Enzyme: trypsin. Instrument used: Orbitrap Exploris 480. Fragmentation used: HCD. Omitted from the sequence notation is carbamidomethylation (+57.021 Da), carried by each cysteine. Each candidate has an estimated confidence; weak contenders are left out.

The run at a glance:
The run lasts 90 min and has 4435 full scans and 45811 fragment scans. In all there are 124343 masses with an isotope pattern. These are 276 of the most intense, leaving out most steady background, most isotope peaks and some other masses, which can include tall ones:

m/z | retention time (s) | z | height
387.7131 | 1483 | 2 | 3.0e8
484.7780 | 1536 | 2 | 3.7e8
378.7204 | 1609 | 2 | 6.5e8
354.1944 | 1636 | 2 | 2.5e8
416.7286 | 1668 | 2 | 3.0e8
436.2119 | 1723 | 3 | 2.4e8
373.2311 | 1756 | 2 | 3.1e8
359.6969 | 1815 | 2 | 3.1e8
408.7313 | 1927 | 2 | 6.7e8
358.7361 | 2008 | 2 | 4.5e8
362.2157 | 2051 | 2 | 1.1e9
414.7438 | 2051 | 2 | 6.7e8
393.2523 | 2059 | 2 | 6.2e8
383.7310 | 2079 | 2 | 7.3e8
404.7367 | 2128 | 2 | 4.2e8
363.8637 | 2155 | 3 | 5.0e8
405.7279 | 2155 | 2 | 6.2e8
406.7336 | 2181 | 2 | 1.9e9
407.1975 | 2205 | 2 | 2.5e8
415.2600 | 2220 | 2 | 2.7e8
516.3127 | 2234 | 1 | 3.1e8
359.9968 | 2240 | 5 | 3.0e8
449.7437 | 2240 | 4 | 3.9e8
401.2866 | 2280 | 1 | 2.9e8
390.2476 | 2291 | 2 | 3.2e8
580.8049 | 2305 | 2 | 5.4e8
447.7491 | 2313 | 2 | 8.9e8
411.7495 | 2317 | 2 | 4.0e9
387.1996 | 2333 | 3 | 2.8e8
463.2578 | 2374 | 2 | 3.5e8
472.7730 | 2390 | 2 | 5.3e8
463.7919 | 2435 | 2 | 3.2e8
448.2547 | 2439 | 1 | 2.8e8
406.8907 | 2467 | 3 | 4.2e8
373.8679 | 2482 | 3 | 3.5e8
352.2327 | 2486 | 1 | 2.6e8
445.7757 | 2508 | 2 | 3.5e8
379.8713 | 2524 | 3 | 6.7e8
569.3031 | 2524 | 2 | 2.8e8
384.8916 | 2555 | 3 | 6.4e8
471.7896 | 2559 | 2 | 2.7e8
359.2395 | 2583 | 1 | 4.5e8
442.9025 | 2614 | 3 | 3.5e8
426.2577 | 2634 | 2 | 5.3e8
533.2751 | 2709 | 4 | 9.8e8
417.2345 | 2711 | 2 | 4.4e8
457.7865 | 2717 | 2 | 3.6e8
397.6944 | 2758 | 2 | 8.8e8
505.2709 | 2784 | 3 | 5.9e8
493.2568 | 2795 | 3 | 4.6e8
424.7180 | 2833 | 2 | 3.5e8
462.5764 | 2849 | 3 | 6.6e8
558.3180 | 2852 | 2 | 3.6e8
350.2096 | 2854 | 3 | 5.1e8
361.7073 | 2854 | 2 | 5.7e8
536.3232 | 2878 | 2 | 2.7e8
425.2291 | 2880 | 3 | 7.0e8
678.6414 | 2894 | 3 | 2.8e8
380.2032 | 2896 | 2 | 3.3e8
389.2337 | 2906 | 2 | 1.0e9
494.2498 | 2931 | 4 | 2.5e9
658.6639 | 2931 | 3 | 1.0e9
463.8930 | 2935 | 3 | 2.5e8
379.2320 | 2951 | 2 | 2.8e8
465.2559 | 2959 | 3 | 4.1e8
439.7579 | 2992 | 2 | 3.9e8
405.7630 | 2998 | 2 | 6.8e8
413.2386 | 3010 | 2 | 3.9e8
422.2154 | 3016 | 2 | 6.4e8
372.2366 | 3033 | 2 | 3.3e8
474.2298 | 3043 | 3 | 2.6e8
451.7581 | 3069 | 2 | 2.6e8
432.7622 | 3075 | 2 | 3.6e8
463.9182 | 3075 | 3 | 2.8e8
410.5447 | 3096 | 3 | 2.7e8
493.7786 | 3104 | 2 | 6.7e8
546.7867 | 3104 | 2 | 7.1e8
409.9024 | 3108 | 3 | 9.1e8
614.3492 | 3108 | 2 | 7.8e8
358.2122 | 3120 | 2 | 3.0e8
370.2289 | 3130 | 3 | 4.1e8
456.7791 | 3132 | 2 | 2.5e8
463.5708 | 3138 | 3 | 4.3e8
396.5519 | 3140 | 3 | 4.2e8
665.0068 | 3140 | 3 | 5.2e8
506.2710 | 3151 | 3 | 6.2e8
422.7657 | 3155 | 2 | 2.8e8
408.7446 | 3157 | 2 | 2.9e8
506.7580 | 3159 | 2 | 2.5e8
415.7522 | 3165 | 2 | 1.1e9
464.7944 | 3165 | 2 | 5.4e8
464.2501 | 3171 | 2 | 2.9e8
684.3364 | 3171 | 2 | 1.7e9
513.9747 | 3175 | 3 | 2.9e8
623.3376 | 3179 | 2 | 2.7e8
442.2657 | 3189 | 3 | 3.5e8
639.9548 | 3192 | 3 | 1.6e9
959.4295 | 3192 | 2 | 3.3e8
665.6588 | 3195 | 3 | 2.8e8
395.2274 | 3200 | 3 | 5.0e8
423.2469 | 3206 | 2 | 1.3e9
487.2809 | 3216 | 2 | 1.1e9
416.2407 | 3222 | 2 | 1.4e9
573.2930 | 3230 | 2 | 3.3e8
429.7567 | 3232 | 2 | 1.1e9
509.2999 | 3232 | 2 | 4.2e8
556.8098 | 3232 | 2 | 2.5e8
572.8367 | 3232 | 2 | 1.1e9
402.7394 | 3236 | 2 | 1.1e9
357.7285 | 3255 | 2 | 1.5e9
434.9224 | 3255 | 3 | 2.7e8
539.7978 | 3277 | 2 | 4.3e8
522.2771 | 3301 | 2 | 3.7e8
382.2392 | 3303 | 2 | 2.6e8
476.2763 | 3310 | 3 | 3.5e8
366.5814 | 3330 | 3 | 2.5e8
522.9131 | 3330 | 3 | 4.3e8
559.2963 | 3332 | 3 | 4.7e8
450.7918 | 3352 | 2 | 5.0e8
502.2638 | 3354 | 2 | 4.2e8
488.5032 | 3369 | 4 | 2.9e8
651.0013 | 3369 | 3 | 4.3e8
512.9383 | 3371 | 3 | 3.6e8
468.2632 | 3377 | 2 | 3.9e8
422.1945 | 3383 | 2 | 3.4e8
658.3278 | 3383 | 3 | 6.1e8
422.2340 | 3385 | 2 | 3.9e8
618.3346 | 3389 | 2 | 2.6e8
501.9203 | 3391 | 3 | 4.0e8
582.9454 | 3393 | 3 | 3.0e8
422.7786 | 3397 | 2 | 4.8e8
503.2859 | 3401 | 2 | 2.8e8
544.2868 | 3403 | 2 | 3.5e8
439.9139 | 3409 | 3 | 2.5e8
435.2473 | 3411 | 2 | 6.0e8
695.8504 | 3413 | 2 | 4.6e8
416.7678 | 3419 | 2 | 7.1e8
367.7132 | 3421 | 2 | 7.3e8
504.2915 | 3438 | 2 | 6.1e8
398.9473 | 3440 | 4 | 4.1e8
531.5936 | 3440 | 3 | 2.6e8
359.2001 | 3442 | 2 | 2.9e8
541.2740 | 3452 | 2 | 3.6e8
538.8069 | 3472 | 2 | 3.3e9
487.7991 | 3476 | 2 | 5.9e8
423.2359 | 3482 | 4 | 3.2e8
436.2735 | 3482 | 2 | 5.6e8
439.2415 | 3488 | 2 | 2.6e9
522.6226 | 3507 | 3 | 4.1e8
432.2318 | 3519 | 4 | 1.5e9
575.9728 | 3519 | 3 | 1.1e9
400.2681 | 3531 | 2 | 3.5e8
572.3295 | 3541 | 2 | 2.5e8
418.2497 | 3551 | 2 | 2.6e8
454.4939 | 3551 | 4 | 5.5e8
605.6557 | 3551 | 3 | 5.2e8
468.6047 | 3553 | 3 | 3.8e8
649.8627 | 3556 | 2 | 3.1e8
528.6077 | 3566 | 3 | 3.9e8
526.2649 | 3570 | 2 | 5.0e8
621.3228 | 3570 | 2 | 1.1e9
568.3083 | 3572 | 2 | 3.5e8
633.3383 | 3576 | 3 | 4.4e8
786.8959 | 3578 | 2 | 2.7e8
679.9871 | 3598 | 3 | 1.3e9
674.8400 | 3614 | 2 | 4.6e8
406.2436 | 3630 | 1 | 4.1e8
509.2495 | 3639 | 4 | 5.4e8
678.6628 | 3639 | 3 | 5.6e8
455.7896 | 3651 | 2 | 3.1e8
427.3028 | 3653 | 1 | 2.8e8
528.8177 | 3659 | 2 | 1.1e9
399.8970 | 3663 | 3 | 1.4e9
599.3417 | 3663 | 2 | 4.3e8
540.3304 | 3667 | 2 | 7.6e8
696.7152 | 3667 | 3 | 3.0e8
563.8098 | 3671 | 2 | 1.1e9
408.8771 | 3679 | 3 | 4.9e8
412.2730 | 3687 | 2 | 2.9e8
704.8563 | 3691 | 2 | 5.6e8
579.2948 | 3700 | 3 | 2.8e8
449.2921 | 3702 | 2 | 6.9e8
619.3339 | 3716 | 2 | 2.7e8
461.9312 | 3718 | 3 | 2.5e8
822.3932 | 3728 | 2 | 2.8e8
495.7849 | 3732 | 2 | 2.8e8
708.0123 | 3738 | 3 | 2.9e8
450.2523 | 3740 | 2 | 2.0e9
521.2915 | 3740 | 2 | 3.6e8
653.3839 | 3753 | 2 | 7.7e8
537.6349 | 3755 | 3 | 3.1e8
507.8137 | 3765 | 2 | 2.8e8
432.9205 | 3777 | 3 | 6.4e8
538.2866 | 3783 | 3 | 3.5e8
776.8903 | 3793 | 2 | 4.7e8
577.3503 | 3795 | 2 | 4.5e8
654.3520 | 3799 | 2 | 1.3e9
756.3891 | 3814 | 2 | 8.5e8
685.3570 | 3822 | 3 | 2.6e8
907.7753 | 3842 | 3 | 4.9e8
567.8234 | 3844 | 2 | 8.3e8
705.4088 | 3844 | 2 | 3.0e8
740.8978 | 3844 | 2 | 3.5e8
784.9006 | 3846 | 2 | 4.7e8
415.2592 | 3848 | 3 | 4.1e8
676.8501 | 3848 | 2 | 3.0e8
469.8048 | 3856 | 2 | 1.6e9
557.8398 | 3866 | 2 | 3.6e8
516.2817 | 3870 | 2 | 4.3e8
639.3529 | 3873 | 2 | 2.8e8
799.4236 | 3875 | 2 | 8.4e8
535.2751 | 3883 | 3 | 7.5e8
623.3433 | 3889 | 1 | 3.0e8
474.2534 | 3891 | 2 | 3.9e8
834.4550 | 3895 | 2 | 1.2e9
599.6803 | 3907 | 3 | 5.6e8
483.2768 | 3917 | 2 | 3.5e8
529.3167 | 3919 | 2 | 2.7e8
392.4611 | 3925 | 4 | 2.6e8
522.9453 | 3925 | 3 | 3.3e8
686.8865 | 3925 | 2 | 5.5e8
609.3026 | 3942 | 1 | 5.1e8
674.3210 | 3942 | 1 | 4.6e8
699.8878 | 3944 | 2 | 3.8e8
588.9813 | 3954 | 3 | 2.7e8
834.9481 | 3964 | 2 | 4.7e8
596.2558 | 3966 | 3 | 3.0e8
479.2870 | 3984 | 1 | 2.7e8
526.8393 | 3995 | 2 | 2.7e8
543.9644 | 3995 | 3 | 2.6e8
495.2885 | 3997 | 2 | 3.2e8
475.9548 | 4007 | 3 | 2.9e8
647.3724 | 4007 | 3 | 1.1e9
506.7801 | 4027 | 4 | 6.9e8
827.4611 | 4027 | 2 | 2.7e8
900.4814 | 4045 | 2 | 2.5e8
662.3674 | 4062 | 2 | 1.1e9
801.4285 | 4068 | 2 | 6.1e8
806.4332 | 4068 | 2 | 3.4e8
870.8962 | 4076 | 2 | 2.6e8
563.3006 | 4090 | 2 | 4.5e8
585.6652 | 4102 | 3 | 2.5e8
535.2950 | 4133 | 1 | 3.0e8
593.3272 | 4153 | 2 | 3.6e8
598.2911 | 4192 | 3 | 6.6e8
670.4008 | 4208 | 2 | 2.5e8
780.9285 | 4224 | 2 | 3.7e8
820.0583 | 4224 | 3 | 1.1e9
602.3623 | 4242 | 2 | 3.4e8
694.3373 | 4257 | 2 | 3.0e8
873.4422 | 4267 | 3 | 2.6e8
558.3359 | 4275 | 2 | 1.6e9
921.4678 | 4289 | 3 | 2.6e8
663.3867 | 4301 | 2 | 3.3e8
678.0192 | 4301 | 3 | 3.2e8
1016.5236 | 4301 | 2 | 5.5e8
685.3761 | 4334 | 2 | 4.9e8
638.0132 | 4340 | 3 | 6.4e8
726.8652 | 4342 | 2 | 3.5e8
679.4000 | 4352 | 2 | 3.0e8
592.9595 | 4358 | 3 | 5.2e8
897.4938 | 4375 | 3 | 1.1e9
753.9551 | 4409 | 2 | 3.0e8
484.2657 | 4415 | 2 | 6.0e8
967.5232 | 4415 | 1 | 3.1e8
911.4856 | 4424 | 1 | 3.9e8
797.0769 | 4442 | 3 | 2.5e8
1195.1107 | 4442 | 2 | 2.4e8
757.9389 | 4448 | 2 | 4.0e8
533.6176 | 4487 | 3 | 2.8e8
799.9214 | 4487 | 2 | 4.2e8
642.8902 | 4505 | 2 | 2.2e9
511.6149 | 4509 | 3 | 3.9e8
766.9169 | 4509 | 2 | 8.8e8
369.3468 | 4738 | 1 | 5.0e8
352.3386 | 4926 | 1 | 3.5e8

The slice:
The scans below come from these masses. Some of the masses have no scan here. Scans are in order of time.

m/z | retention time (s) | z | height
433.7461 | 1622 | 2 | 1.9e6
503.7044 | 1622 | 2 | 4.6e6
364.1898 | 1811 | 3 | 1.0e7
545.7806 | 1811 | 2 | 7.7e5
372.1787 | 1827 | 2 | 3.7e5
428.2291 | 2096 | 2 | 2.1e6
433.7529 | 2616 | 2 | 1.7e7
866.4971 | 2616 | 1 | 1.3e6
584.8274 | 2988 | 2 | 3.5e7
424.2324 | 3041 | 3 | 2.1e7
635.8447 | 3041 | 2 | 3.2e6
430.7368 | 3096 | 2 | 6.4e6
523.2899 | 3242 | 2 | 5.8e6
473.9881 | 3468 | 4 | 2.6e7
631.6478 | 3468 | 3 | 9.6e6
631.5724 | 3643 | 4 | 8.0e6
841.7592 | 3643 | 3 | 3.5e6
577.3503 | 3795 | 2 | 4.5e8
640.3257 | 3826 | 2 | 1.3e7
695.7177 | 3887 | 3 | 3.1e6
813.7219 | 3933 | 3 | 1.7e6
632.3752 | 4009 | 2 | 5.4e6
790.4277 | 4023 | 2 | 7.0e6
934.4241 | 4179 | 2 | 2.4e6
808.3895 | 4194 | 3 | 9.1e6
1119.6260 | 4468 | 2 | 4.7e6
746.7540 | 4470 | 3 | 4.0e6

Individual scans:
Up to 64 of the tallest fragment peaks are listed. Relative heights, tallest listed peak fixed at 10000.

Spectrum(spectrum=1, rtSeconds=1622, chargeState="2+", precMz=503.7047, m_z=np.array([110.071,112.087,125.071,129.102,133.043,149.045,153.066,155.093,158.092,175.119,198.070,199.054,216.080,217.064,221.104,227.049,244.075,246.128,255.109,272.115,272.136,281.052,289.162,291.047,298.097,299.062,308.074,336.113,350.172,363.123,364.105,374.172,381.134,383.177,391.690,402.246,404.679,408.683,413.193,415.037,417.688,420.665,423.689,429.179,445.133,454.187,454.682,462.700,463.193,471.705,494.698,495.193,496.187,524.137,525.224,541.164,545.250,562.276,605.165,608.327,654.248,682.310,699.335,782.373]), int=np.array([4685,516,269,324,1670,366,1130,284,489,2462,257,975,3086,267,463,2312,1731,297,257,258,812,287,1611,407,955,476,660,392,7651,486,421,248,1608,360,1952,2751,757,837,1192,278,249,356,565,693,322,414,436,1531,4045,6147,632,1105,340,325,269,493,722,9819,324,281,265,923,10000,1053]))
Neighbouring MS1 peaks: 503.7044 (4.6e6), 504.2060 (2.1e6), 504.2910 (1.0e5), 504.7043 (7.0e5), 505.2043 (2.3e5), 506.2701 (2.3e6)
Matches:
  CM[+15.9949]HCINR (very high, 99%)
Interpreted peaks: 110.071 imm. H, 112.087 imm. R-NH3, 133.043 a1, 158.092 y1-NH3, 175.119 y1, 244.075 b2-CH4SO, 272.136 y2-NH3, 289.162 y2, 298.097 HC internal, 308.074 b2, 350.172 y5++, 381.134 b3-CH4SO, 391.690 y6-CH4SO++, 402.246 y3, 423.689 y6++, 445.133 b3, 471.705 parent-CH4SO++, 494.698 parent-H2O++, 495.193 parent-NH3++, 525.224 HCIN internal, 541.164 b4-CH4SO, 545.250 y4-NH3, 562.276 y4, 605.165 b4, 654.248 b5-CH4SO, 682.310 y5-NH3, 699.335 y5, 782.373 y6-CH4SO

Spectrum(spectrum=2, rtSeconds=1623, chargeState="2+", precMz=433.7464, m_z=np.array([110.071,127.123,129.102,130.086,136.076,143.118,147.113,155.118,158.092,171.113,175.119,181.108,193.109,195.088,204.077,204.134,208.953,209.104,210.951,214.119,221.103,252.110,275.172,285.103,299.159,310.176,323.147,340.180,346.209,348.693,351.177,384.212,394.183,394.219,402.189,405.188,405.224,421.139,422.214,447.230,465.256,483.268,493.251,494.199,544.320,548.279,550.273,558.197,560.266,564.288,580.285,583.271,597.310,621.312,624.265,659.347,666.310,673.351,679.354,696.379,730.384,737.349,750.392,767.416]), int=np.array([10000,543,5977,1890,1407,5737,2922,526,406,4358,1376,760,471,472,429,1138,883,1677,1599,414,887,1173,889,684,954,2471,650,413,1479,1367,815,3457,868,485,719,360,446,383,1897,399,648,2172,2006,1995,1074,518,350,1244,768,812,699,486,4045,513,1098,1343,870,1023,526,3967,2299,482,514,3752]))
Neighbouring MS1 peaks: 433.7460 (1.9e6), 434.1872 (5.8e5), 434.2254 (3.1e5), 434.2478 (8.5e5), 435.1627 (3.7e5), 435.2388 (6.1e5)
Matches:
  VAVNHAAGK (very high, 99%)
Interpreted peaks: 110.071 imm. H, 129.102 y1-H2O, 130.086 y1-NH3, 143.118 a2, 147.113 y1, 171.113 b2, 181.108 HA-CO internal, 204.134 y2, 209.104 HA internal, 214.119 VN internal, 252.110 NH internal, 275.172 y3, 299.159 y6++, 323.147 NHA internal, 340.180 y7-NH3++, 346.209 y4, 348.693 y7++, 351.177 VNH internal, 384.212 y8++, 394.183 NHAA internal, 422.214 AVNH internal, 483.268 y5, 580.285 y6-NH3, 597.310 y6, 679.354 y7-NH3, 696.379 y7, 750.392 y8-NH3, 767.416 y8

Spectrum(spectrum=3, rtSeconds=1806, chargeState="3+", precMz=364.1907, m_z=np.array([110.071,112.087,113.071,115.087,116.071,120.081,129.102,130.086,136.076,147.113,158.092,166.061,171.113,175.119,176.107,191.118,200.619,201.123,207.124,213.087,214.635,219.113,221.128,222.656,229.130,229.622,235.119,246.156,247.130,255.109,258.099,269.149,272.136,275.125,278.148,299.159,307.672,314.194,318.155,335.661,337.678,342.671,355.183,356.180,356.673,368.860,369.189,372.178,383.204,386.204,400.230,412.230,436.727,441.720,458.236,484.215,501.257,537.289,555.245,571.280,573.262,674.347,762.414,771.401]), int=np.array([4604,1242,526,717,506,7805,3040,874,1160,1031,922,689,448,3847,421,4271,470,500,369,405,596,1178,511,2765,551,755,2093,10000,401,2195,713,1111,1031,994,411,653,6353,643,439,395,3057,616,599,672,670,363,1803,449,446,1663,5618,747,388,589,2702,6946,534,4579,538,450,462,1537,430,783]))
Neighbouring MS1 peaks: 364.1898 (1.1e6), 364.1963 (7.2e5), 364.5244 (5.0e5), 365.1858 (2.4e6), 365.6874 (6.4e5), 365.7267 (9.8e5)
Matches:
  AFTPHHPQR (very high, 99%)
Interpreted peaks: 110.071 imm. H, 112.087 imm. R-NH3, 120.081 imm. F, 158.092 y1-NH3, 175.119 y1, 191.118 a2, 200.619 y3++, 207.124 PH-CO internal, 219.113 b2, 235.119 PH internal, 247.130 HH-CO internal, 269.149 y4++, 275.125 HH internal, 337.678 y5++, 372.178 PHH internal, 383.204 y3-NH3, 386.204 y6++, 400.230 y3, 436.727 y7++, 501.257 y8-H2O++, 537.289 y4, 674.347 y5, 771.401 y6

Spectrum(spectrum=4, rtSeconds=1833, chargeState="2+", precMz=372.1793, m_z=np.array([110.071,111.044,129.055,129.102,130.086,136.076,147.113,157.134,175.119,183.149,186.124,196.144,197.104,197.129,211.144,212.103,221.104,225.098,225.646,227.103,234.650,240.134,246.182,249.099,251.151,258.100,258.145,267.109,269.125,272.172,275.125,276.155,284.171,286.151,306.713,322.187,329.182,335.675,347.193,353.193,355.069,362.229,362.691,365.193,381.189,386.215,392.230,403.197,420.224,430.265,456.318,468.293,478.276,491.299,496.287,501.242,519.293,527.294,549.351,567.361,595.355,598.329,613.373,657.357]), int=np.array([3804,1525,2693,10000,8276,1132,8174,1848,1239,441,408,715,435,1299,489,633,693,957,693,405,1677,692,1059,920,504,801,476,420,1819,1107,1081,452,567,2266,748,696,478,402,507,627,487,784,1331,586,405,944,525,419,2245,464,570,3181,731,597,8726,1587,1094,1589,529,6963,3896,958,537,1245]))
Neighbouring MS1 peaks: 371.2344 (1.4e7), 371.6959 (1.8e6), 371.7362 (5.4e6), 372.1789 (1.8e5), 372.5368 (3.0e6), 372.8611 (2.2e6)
Matches: no reliable match

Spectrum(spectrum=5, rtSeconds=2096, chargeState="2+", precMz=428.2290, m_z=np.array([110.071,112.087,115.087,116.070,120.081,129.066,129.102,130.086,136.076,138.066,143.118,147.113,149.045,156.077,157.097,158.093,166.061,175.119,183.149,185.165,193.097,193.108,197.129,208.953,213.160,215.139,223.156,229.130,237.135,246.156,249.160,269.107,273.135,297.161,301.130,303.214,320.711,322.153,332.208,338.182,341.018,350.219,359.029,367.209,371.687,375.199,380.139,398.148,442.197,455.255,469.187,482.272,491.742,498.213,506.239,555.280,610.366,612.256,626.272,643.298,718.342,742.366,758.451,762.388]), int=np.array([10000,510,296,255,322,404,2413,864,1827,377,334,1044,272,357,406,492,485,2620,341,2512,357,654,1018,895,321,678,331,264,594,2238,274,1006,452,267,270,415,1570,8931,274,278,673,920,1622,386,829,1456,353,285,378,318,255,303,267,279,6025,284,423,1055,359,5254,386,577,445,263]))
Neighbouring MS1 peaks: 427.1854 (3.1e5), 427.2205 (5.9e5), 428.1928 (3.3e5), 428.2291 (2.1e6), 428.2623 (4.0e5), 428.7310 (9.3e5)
Matches:
  LVHMEAR (very high, 99%)
Interpreted peaks: 110.071 imm. H, 112.087 imm. R-NH3, 158.093 y1-NH3, 175.119 y1, 185.165 a2, 213.160 b2, 229.130 y2-NH3, 237.135 VH internal, 246.156 y2, 269.107 HM internal, 322.153 y5++, 332.208 b3-H2O, 350.219 b3, 371.687 y6++, 375.199 y3, 380.139 HME-H2O internal, 398.148 HME internal, 469.187 HMEA internal, 506.239 y4, 626.272 y5-NH3, 643.298 y5, 742.366 y6

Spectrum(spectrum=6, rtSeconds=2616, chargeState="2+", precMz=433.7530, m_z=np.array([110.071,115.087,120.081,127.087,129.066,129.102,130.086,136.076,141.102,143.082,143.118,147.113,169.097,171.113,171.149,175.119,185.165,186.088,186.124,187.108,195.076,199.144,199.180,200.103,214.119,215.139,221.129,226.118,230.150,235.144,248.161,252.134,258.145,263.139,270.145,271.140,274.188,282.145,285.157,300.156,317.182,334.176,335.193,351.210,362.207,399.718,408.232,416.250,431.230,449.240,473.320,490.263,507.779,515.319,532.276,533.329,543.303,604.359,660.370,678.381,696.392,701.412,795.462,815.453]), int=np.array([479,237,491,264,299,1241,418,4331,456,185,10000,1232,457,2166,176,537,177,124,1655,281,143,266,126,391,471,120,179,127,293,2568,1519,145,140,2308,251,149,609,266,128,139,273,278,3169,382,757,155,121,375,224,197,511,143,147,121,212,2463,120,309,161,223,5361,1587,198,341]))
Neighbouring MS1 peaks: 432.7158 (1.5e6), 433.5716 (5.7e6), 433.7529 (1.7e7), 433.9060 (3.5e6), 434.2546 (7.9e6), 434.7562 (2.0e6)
Matches:
  AVYVVSTK (very high, 99%)
Interpreted peaks: 129.102 y1-H2O, 130.086 y1-NH3, 136.076 imm. Y, 143.118 a2, 147.113 y1, 169.097 VS-H2O internal, 171.113 b2, 171.149 VV-CO internal, 187.108 VS internal, 199.144 VV internal, 230.150 y2-H2O, 235.144 VY-CO internal, 248.161 y2, 263.139 VY internal, 317.182 y3-H2O, 334.176 b3, 335.193 y3, 362.207 VYV internal, 416.250 y4-H2O, 449.240 YVVS internal, 515.319 y5-H2O, 533.329 y5, 678.381 y6-H2O, 696.392 y6, 795.462 y7

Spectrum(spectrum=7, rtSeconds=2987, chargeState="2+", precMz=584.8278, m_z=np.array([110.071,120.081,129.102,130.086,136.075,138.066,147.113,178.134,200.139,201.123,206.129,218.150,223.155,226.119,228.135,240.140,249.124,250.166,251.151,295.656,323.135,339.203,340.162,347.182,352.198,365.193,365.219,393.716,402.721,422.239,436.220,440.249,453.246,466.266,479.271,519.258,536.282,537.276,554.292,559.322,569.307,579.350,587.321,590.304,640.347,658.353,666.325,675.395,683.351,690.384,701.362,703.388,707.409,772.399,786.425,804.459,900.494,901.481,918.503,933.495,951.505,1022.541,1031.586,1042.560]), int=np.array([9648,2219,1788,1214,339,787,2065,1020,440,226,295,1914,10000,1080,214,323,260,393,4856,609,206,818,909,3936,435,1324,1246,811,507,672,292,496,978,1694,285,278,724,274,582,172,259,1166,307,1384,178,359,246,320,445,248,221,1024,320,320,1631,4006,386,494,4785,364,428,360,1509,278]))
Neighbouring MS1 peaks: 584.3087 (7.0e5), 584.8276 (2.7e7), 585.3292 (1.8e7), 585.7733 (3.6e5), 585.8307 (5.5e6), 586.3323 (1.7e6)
Matches:
  HINPQLTFAK (very high, 99%)
Interpreted peaks: 110.071 imm. H, 120.081 imm. F, 129.102 y1-H2O, 130.086 y1-NH3, 147.113 y1, 200.139 y2-H2O, 201.123 y2-NH3, 218.150 y2, 223.155 a2, 226.119 PQ internal, 228.135 IN internal, 249.124 TF internal, 251.151 b2, 295.656 b5++, 339.203 PQL internal, 340.162 NPQ internal, 347.182 b3-H2O, 352.198 b6++, 365.193 b3, 365.219 y3, 393.716 b7-H2O++, 402.721 b7++, 440.249 PQLT internal, 453.246 INPQ internal, 466.266 y4, 579.350 y5, 587.321 PQLTF internal, 590.304 b5, 658.353 PQLTFA internal, 675.395 a6, 690.384 y6-NH3, 703.388 b6, 707.409 y6, 786.425 b7-H2O, 804.459 y7, 900.494 y8-H2O, 901.481 y8-NH3, 918.503 y8, 933.495 b8-H2O, 951.505 b8, 1022.541 b9, 1031.586 y9

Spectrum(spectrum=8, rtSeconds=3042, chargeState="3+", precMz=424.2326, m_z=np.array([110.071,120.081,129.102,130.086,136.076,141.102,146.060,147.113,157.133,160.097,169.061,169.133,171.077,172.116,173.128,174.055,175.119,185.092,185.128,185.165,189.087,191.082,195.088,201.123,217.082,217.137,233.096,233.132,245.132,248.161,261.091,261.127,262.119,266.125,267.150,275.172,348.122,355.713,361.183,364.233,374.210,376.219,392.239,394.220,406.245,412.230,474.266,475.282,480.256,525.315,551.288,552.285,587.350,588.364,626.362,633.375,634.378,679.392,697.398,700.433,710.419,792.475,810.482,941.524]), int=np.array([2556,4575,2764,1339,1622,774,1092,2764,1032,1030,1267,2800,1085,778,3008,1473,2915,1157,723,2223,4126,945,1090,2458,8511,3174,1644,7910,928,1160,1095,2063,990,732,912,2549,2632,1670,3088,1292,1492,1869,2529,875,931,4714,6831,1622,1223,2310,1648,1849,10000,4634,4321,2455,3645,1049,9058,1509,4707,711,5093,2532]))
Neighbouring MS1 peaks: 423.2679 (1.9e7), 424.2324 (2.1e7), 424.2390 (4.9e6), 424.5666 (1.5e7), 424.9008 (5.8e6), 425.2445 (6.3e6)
Matches:
  ISEMLATIHGAK (very high, 99%)
Interpreted peaks: 110.071 imm. H, 129.102 y1-H2O, 130.086 y1-NH3, 147.113 y1, 173.128 a2, 201.123 b2, 266.125 HGA internal, 275.172 y3, 348.122 SEM internal, 394.220 y4-H2O, 412.230 y4, 525.315 y5, 626.362 y6, 679.392 y7-H2O, 697.398 y7, 792.475 y8-H2O, 810.482 y8, 941.524 y9
Probably co-isolated: M[+15.9949]IIIGER [z=2] - 175.119 y1, 261.127 b2, 361.183 y3, 374.210 b3, 474.266 y4, 587.350 y5, 700.433 y6

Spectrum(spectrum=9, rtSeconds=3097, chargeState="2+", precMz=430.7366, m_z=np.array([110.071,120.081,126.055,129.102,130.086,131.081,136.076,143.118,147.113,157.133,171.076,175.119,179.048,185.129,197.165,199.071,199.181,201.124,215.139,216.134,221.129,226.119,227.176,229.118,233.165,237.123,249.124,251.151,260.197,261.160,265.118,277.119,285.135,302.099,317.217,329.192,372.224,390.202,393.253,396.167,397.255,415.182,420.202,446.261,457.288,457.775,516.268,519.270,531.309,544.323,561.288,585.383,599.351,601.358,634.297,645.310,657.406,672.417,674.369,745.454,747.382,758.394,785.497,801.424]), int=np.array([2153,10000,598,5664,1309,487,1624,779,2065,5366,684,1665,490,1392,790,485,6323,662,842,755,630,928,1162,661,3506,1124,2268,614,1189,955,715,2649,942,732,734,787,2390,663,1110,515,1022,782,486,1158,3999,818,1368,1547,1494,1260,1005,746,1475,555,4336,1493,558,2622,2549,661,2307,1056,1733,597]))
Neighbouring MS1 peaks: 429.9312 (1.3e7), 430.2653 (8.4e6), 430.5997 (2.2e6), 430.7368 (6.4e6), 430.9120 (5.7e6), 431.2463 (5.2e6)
Matches:
  ILDVMNR (high, 85%)
Interpreted peaks: 175.119 y1, 199.181 a2, 227.176 b2, 420.202 y3, 519.270 y4, 634.297 y5, 747.382 y6

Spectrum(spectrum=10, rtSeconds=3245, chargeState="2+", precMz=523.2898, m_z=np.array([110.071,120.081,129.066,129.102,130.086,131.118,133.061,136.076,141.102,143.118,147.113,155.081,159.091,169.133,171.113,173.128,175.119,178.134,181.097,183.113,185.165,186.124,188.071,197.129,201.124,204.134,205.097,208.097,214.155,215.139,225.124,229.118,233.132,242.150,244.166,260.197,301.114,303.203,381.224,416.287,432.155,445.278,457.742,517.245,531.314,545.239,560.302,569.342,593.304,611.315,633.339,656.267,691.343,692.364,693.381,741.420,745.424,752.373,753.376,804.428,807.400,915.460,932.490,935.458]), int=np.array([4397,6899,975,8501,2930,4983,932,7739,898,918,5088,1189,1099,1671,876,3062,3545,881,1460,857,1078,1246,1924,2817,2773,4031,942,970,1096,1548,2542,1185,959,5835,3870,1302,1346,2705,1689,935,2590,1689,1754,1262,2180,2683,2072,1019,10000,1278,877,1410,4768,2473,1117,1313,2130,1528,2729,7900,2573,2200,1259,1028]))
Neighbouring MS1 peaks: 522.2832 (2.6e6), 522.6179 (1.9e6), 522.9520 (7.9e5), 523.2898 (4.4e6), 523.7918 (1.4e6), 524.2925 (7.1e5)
Matches:
  IQIMDNAIK (very high, 99%)
Interpreted peaks: 129.102 y1-H2O, 130.086 y1-NH3, 147.113 y1, 214.155 a2, 225.124 b2-NH3, 242.150 b2, 260.197 y2, 301.114 DNA internal, 432.155 MDNA internal, 445.278 y4, 457.742 y8-H2O++, 560.302 y5, 691.343 y6, 804.428 y7, 915.460 y8-NH3, 932.490 y8

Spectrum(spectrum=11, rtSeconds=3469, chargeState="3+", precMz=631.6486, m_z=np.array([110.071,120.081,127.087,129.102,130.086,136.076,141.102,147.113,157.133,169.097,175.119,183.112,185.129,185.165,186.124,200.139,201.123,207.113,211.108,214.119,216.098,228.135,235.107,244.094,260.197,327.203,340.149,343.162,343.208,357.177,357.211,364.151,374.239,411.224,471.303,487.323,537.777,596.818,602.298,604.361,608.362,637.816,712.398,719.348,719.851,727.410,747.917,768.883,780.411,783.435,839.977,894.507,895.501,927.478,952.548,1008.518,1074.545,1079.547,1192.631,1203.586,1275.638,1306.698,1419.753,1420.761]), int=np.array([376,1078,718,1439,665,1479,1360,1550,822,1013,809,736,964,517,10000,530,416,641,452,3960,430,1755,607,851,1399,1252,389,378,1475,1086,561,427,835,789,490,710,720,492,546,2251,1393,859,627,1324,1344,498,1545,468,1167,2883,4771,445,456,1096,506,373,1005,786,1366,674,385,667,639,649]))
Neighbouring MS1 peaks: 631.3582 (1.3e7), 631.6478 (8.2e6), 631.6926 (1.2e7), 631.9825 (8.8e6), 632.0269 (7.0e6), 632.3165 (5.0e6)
Matches:
  INEVYAEFFGDHKPAR (very high, 99%)
Interpreted peaks: 110.071 imm. H, 120.081 imm. F, 136.076 imm. Y, 175.119 y1, 200.139 a2, 211.108 b2-NH3, 228.135 b2, 340.149 b3-NH3, 343.162 NEV internal, 343.208 y3, 357.177 b3, 364.151 YAE internal, 471.303 y4, 537.777 y9++, 602.298 y10++, 608.362 y5, 637.816 y11++, 719.348 y12++, 719.851 y12++ M+1, 768.883 y13++, 780.411 y7, 927.478 y8, 1074.545 y9, 1203.586 y10

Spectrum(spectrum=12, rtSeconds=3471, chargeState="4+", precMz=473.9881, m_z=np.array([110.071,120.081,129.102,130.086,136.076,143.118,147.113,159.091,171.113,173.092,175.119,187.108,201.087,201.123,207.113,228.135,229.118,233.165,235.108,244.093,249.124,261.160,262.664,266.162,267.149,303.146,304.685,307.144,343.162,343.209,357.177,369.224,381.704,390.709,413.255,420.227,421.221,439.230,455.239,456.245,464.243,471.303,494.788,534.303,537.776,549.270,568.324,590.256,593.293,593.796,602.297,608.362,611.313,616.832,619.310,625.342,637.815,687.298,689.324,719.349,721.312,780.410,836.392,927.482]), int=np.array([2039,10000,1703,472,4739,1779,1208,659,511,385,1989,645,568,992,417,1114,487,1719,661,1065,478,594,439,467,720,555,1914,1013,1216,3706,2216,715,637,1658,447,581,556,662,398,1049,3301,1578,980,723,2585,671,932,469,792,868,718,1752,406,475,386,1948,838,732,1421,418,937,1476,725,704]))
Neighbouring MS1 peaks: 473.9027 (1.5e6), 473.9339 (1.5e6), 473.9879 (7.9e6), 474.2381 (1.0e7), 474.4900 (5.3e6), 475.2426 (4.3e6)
The same neutral mass as scan 11, at another charge and at about the same time. Recurring here: that scan's y4, y5, y7, y8, y9++, y10++, y11++ and y12++.
Matches:
  INEVYAEFFGDHKPAR (very high, 99%)
Interpreted peaks: 110.071 imm. H, 120.081 imm. F, 136.076 imm. Y, 173.092 AE-CO internal, 175.119 y1, 201.087 AE internal, 201.123 EV-CO internal, 207.113 YA-CO internal, 228.135 b2, 229.118 EV internal, 235.108 YA internal, 244.093 NE internal, 266.162 HK internal, 304.685 y5++, 343.162 NEV internal, 343.209 y3, 357.177 b3, 381.704 y7-H2O++, 390.709 y7++, 455.239 y8-H2O++, 456.245 b4, 464.243 y8++, 471.303 y4, 537.776 y9++, 593.293 y10-H2O++, 593.796 y10-H2O++ M+1, 602.297 y10++, 608.362 y5, 619.310 b5, 637.815 y11++, 719.349 y12++, 780.410 y7, 927.482 y8

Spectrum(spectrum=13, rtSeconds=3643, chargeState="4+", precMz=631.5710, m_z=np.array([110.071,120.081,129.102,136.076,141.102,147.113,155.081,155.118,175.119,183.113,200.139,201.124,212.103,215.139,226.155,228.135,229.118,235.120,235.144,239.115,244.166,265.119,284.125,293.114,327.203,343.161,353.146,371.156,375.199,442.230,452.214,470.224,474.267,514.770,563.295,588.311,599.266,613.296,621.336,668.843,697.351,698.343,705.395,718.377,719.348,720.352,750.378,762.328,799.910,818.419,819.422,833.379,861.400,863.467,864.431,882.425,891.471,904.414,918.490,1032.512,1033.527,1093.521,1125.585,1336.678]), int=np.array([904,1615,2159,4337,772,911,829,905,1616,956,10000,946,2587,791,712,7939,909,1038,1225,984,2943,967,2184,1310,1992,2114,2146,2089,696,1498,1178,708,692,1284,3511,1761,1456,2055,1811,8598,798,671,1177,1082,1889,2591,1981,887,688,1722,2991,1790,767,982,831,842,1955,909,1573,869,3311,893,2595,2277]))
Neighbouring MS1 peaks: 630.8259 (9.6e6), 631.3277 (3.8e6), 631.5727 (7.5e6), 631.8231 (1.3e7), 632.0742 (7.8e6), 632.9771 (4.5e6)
Matches:
  NIVPGESVEYVPNPHWFGEKPK (very high, 99%)
Interpreted peaks: 110.071 imm. H, 120.081 imm. F, 129.102 y1-H2O, 136.076 imm. Y, 147.113 y1, 155.081 PG internal, 200.139 a2, 201.124 VE-CO internal, 212.103 PN internal, 226.155 y2-H2O, 228.135 b2, 229.118 VE internal, 235.120 PH internal, 244.166 y2, 265.119 EY-CO internal, 284.125 PGE internal, 293.114 EY internal, 327.203 b3, 371.156 PGES internal, 470.224 PGESV internal, 514.770 y8++, 563.295 y9++, 599.266 PGESVE internal, 668.843 y11++, 697.351 b7, 705.395 y6, 718.377 y12++, 799.910 y13++, 864.431 y14++, 891.471 y7, 1125.585 y9, 1336.678 y11

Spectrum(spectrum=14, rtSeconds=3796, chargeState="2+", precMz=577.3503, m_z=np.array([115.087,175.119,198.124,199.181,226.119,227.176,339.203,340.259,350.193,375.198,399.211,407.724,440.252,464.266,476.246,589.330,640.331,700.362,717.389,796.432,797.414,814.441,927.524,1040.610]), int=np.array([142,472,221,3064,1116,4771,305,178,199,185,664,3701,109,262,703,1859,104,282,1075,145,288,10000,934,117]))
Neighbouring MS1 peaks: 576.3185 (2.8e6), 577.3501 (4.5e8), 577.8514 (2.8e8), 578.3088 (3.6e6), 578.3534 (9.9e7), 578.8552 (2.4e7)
Matches:
  LLIPQLTAER (very high, 99%)
Interpreted peaks: 175.119 y1, 198.124 PQ-CO internal, 199.181 a2, 226.119 PQ internal, 227.176 b2, 339.203 IPQ internal, 340.259 b3, 350.193 y6-H2O++, 375.198 y3, 399.211 y7-NH3++, 407.724 y7++, 440.252 PQLT internal, 464.266 y8++, 476.246 y4, 589.330 y5, 640.331 PQLTAE internal, 700.362 y6-NH3, 717.389 y6, 796.432 y7-H2O, 797.414 y7-NH3, 814.441 y7, 927.524 y8, 1040.610 y9

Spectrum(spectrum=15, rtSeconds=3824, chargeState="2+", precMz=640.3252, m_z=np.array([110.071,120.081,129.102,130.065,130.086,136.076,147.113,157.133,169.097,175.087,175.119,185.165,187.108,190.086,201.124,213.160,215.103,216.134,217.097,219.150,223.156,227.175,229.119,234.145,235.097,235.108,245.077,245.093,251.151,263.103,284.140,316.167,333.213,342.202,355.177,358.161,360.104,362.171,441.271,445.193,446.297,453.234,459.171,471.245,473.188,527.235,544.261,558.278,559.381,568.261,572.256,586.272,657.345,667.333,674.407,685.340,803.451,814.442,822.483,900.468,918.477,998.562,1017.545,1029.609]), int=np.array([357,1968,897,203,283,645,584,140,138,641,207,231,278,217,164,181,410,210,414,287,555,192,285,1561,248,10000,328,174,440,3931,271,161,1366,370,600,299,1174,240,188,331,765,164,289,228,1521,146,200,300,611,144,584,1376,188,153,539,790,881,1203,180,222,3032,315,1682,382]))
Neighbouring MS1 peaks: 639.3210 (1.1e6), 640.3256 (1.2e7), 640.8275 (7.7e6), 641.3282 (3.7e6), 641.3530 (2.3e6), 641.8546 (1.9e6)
Matches:
  DFVDEDLLVSK (very high, 99%)
Interpreted peaks: 120.081 imm. F, 129.102 y1-H2O, 130.086 y1-NH3, 147.113 y1, 169.097 VS-H2O internal, 185.165 LV-CO internal, 187.108 VS internal, 201.124 DL-CO internal, 213.160 LV internal, 215.103 VD internal, 216.134 y2-H2O, 227.175 LL internal, 229.119 DL internal, 234.145 y2, 235.108 a2, 245.077 DE internal, 245.093 b2-H2O, 263.103 b2, 333.213 y3, 342.202 DLL internal, 358.161 EDL internal, 360.104 DED internal, 362.171 b3, 441.271 DLLV internal, 446.297 y4, 459.171 VDED internal, 471.245 EDLL internal, 473.188 DEDL internal, 559.381 y5, 674.407 y6, 803.451 y7, 900.468 y8-H2O, 918.477 y8, 1017.545 y9

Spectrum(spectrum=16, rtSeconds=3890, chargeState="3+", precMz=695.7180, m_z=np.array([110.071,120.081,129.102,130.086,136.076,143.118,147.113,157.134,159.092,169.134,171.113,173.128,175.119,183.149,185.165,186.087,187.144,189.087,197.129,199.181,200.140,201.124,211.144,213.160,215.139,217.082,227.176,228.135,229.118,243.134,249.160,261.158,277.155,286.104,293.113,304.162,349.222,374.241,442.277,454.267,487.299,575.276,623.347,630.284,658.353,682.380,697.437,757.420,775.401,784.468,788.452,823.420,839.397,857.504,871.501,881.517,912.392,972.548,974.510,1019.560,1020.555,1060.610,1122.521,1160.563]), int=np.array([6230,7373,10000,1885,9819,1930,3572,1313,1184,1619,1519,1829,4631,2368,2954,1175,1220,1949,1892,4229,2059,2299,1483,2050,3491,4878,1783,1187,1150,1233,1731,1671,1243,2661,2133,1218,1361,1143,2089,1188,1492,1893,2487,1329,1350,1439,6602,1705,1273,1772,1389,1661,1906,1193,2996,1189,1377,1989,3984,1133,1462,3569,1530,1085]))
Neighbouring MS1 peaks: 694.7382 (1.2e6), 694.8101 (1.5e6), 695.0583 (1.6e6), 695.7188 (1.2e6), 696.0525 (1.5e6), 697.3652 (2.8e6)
Matches:
  AKPGSVLIDMTTSSPLLAQR (high, 90%)
Interpreted peaks: 175.119 y1, 200.140 b2, 349.222 y6++, 487.299 y4, 697.437 y6, 784.468 y7, 871.501 y8, 881.517 b9, 972.548 y9

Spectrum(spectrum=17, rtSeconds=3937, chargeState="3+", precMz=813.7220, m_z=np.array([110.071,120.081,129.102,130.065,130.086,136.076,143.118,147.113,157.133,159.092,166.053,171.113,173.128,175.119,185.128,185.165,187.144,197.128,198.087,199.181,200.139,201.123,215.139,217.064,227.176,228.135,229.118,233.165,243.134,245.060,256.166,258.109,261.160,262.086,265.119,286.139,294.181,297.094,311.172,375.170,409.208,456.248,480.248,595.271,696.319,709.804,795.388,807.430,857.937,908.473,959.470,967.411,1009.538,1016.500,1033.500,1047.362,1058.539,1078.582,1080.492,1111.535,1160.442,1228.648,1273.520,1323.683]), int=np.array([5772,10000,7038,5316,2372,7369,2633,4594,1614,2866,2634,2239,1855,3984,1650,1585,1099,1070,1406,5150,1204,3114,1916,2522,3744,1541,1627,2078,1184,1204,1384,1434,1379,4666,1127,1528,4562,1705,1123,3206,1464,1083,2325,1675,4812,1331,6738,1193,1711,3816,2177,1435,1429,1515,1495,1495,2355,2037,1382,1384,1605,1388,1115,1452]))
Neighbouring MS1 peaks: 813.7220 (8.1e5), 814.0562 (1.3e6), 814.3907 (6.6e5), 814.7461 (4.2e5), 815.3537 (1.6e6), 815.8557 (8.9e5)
Matches:
  M[+15.9949]NLEQAFHESSAGLLVTDADFK (very high, 99%)
Interpreted peaks: 110.071 imm. H, 120.081 imm. F, 129.102 y1-H2O, 130.086 y1-NH3, 143.118 GL-CO internal, 147.113 y1, 171.113 GL internal, 173.128 VT-CO internal, 198.087 b2-CH4SO, 199.181 LL-CO internal, 200.139 NL-CO internal, 201.123 VT internal, 215.139 LE-CO internal, 227.176 LL internal, 228.135 NL internal, 243.134 LE internal, 245.060 b2-NH3, 258.109 EQ internal, 262.086 b2, 294.181 y2, 311.172 b3-CH4SO, 375.170 b3, 409.208 y3, 480.248 y4, 595.271 y5, 696.319 y6, 709.804 b13++, 795.388 y7, 908.473 y8, 959.470 y18-H2O++, 1078.582 y10, 1273.520 b11-NH3, 1323.683 y13

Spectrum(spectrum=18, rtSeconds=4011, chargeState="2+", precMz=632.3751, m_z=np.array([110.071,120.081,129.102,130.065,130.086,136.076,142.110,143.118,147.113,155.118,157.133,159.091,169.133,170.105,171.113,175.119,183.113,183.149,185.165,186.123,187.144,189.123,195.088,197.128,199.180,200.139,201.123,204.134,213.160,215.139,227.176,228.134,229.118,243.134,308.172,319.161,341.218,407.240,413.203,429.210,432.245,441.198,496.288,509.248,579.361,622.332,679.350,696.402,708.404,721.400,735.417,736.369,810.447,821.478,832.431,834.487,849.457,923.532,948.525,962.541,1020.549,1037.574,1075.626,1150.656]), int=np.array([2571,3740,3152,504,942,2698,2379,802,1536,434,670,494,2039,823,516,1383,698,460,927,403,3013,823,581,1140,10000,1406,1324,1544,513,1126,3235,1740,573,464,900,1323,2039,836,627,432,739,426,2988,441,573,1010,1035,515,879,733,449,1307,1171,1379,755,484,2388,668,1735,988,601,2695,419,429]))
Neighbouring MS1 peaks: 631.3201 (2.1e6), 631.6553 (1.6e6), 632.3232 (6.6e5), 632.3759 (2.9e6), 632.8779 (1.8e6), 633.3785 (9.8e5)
Matches:
  IINLNSIHGLVA (very high, 99%)
Interpreted peaks: 110.071 imm. H, 171.113 y2-H2O, 189.123 y2, 199.180 a2, 227.176 b2, 308.172 IHG internal, 341.218 b3, 407.240 HGLV internal, 429.210 NLNS internal, 496.288 y5, 696.402 y7, 810.447 y8, 923.532 y9, 962.541 b9, 1020.549 y10-NH3, 1037.574 y10, 1075.626 b10, 1150.656 y11

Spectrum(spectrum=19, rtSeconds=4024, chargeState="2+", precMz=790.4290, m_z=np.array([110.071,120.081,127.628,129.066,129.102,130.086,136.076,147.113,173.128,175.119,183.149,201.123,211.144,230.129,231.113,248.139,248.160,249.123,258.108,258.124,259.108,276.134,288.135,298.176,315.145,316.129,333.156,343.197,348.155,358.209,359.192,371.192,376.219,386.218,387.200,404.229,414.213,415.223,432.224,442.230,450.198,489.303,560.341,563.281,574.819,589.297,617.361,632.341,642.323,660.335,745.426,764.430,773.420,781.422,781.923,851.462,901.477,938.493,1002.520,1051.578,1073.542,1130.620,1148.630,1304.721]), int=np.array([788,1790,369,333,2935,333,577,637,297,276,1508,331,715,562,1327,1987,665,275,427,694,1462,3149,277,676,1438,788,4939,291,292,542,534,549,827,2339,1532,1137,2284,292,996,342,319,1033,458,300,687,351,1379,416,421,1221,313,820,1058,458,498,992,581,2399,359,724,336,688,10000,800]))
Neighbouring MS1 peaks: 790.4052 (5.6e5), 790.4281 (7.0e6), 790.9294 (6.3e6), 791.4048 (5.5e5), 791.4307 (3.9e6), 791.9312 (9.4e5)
Matches:
  QFGVPLSSFGAIQTK (very high, 99%)
Interpreted peaks: 120.081 imm. F, 129.066 GA internal, 129.102 y1-H2O, 130.086 y1-NH3, 147.113 y1, 173.128 LS-CO internal, 183.149 PL-CO internal, 201.123 LS internal, 211.144 PL internal, 248.139 a2, 248.160 y2, 258.124 b2-H2O, 259.108 b2-NH3, 276.134 b2, 298.176 PLS internal, 315.145 b3-H2O, 316.129 b3-NH3, 333.156 b3, 343.197 IQT internal, 358.209 y3-H2O, 359.192 y3-NH3, 376.219 y3, 404.229 a4, 414.213 b4-H2O, 432.224 b4, 489.303 y4, 560.341 y5, 574.819 y11++, 589.297 PLSSFG internal, 617.361 y6, 764.430 y7, 781.422 parent-H2O++, 781.923 parent-H2O++ M+1, 851.462 y8, 938.493 y9, 1051.578 y10, 1073.542 b11-H2O, 1130.620 y11-H2O, 1148.630 y11, 1304.721 y13

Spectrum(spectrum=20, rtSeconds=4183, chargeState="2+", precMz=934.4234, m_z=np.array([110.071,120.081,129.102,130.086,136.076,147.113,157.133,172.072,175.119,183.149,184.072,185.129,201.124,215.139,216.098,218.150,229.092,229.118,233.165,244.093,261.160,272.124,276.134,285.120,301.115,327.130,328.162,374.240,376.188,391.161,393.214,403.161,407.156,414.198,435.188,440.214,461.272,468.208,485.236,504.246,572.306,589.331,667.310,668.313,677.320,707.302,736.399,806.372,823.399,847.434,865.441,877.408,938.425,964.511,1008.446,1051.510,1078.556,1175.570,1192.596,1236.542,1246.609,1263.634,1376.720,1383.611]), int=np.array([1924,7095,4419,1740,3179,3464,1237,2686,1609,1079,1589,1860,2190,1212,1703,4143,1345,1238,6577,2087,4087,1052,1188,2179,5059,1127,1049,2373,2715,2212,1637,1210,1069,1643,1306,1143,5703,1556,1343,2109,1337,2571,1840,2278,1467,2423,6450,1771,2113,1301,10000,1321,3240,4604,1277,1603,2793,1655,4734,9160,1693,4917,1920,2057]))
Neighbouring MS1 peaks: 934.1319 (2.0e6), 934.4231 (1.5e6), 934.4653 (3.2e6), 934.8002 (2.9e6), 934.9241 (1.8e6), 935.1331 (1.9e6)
Matches:
  NGELAFPMMAVNDAEMK (very high, 99%)
Interpreted peaks: 120.081 imm. F, 129.102 y1-H2O, 130.086 y1-NH3, 147.113 y1, 172.072 b2, 301.115 b3, 414.198 b4, 468.208 b5-NH3, 485.236 b5, 707.302 y6, 806.372 y7, 877.408 y8, 1008.446 y9, 1236.542 y11, 1383.611 y12
Probably co-isolated: IFDQYGVDITNSALANNVEFQSGVAK [z=3] - 218.150 y2, 261.160 b2, 374.240 y4, 376.188 b3, 461.272 y5, 504.246 b4, 589.331 y6, 667.310 b5, 736.399 y7, 823.399 b7, 865.441 y8, 938.425 b8, 964.511 y9, 1051.510 b9, 1078.556 y10, 1192.596 y11, 1263.634 y12, 1376.720 y13

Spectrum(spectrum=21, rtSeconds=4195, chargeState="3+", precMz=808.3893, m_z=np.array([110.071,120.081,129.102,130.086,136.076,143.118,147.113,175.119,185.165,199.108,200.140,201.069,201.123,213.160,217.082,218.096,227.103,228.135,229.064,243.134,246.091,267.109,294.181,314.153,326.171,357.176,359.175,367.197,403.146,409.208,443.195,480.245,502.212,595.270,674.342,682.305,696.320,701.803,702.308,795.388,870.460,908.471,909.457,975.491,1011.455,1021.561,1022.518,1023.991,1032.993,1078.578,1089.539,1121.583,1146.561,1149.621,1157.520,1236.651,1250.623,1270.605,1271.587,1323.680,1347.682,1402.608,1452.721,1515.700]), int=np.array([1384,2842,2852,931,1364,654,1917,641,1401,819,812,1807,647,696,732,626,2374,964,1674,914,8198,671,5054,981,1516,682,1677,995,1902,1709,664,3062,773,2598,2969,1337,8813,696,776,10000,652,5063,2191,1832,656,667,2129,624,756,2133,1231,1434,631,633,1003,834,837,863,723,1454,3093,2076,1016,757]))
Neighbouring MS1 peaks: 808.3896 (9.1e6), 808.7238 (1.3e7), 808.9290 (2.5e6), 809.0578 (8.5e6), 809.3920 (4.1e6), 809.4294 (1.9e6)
Against scan 17, this peptide measures about 16.00 Da lighter. The peaks in common include that scan's y3, y4, y5, y6, y7, y8, y10 and y13. Moved by the same mass, divided by the ion's charge: that scan's b2 to 246.091, b3 to 359.175, b13++ to 701.803.
Matches:
  MNLEQAFHESSAGLLVTDADFK (very high, 99%)
Interpreted peaks: 110.071 imm. H, 120.081 imm. F, 129.102 y1-H2O, 130.086 y1-NH3, 147.113 y1, 185.165 LV-CO internal, 200.140 NL-CO internal, 201.123 VT internal, 213.160 LV internal, 217.082 ES internal, 218.096 a2, 228.135 NL internal, 229.064 b2-NH3, 243.134 LE internal, 246.091 b2, 267.109 HE internal, 294.181 y2, 357.176 NLE internal, 359.175 b3, 403.146 TDAD internal, 409.208 y3, 480.245 y4, 595.270 y5, 696.320 y6, 701.803 b13++, 702.308 b13++ M+1, 795.388 y7, 908.471 y8, 1021.561 y9, 1023.991 y19-H2O++, 1032.993 y19++, 1078.578 y10, 1089.539 y20++, 1146.561 y21++, 1149.621 y11, 1236.651 y12, 1323.680 y13, 1402.608 b13, 1452.721 y14, 1515.700 b14

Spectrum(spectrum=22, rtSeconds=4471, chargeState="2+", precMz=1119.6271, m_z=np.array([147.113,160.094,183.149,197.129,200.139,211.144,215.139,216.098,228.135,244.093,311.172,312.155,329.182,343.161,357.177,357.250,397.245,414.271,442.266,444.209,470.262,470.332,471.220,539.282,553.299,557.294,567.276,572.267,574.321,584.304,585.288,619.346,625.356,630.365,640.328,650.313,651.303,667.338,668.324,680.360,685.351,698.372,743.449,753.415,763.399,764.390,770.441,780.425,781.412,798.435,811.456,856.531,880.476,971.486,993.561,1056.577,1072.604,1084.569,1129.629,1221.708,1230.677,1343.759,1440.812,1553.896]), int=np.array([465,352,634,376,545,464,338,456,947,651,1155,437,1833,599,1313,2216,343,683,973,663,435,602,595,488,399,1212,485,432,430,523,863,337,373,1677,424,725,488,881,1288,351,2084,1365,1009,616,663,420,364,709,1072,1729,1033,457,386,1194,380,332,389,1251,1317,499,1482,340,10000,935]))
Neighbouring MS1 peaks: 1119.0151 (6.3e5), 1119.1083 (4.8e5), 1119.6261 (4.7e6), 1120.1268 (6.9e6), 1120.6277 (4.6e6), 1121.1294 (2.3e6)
Matches:
  LTNLDQLPITGSEIICLPIK (very high, 99%)
Interpreted peaks: 147.113 y1, 183.149 LP-CO internal, 197.129 b2-H2O, 200.139 NL-CO internal, 211.144 LP internal, 215.139 b2, 216.098 TN internal, 228.135 NL internal, 244.093 DQ internal, 311.172 b3-H2O, 312.155 b3-NH3, 329.182 b3, 343.161 NLD internal, 357.177 LDQ internal, 357.250 y3, 414.271 a4, 442.266 b4, 444.209 TNLD internal, 470.262 LDQL internal, 470.332 y4, 471.220 NLDQ internal, 539.282 b5-H2O, 557.294 b5, 585.288 PITGSE internal, 630.365 y5, 667.338 b6-H2O, 668.324 b6-NH3, 685.351 b6, 743.449 y6, 770.441 a7, 780.425 b7-H2O, 781.412 b7-NH3, 798.435 b7, 856.531 y7, 1072.604 y9, 1129.629 y10, 1230.677 y11, 1343.759 y12, 1440.812 y13, 1553.896 y14

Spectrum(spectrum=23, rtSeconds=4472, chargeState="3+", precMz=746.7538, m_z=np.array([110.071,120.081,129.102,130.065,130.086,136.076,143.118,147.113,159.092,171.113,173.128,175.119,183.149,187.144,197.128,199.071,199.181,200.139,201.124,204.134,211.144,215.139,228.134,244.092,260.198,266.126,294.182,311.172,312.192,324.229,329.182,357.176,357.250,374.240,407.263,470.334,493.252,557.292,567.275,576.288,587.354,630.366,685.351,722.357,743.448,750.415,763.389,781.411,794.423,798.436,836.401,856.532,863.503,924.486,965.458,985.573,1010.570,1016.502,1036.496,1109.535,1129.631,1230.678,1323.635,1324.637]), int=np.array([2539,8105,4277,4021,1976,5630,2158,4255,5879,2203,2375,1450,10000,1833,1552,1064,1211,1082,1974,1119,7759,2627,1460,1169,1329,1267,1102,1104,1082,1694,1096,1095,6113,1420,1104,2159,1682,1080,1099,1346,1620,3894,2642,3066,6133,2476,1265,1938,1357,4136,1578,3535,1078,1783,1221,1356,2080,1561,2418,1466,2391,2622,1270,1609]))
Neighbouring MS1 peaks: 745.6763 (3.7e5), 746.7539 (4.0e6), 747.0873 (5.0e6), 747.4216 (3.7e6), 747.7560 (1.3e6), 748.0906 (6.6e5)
The same neutral mass as scan 22, at another charge and at about the same time. The peaks in common include that scan's y1, y3, y4, y5, y6, y7, y10 and y11.
Matches:
  LTNLDQLPITGSEIICLPIK (very high, 99%)
Interpreted peaks: 129.102 y1-H2O, 130.086 y1-NH3, 147.113 y1, 187.144 a2, 197.128 b2-H2O, 215.139 b2, 260.198 y2, 294.182 PIT-H2O internal, 311.172 b3-H2O, 312.192 PIT internal, 324.229 LPI internal, 329.182 b3, 357.176 LDQ internal, 357.250 y3, 470.334 y4, 557.292 b5, 630.366 y5, 685.351 b6, 743.448 y6, 781.411 b7-NH3, 798.436 b7, 856.532 y7, 985.573 y8, 1129.631 y10, 1230.678 y11
Probably co-isolated: HQNLTQWGAVPLLTVDVWEHAYYLK [z=4] - 266.126 b2, 493.252 b4, 722.357 b6, 794.423 y6, 965.458 b8, 1036.496 b9, 1109.535 y8, 1323.635 y10

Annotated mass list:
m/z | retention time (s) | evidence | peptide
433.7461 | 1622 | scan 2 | VAVNHAAGK
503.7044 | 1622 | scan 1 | CM[+15.9949]HCINR
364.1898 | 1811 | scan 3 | AFTPHHPQR
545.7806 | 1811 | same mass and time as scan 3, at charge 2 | AFTPHHPQR
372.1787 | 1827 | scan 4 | not assigned
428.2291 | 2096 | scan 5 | LVHMEAR
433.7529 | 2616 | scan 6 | AVYVVSTK
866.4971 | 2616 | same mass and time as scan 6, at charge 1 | AVYVVSTK
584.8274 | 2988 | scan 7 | HINPQLTFAK
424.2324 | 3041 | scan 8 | ISEMLATIHGAK
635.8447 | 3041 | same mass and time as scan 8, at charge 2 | ISEMLATIHGAK
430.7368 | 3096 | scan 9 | ILDVMNR
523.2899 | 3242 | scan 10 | IQIMDNAIK
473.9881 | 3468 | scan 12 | INEVYAEFFGDHKPAR
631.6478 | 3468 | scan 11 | INEVYAEFFGDHKPAR
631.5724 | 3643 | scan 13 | NIVPGESVEYVPNPHWFGEKPK
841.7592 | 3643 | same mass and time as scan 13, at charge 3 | NIVPGESVEYVPNPHWFGEKPK
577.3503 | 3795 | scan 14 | LLIPQLTAER
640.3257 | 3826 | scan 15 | DFVDEDLLVSK
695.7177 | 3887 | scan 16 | AKPGSVLIDMTTSSPLLAQR
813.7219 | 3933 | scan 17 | M[+15.9949]NLEQAFHESSAGLLVTDADFK
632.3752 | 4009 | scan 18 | IINLNSIHGLVA
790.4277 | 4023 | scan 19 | QFGVPLSSFGAIQTK
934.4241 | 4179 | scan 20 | NGELAFPMMAVNDAEMK
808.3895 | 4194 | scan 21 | MNLEQAFHESSAGLLVTDADFK
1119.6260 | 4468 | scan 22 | LTNLDQLPITGSEIICLPIK
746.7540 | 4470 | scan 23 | LTNLDQLPITGSEIICLPIK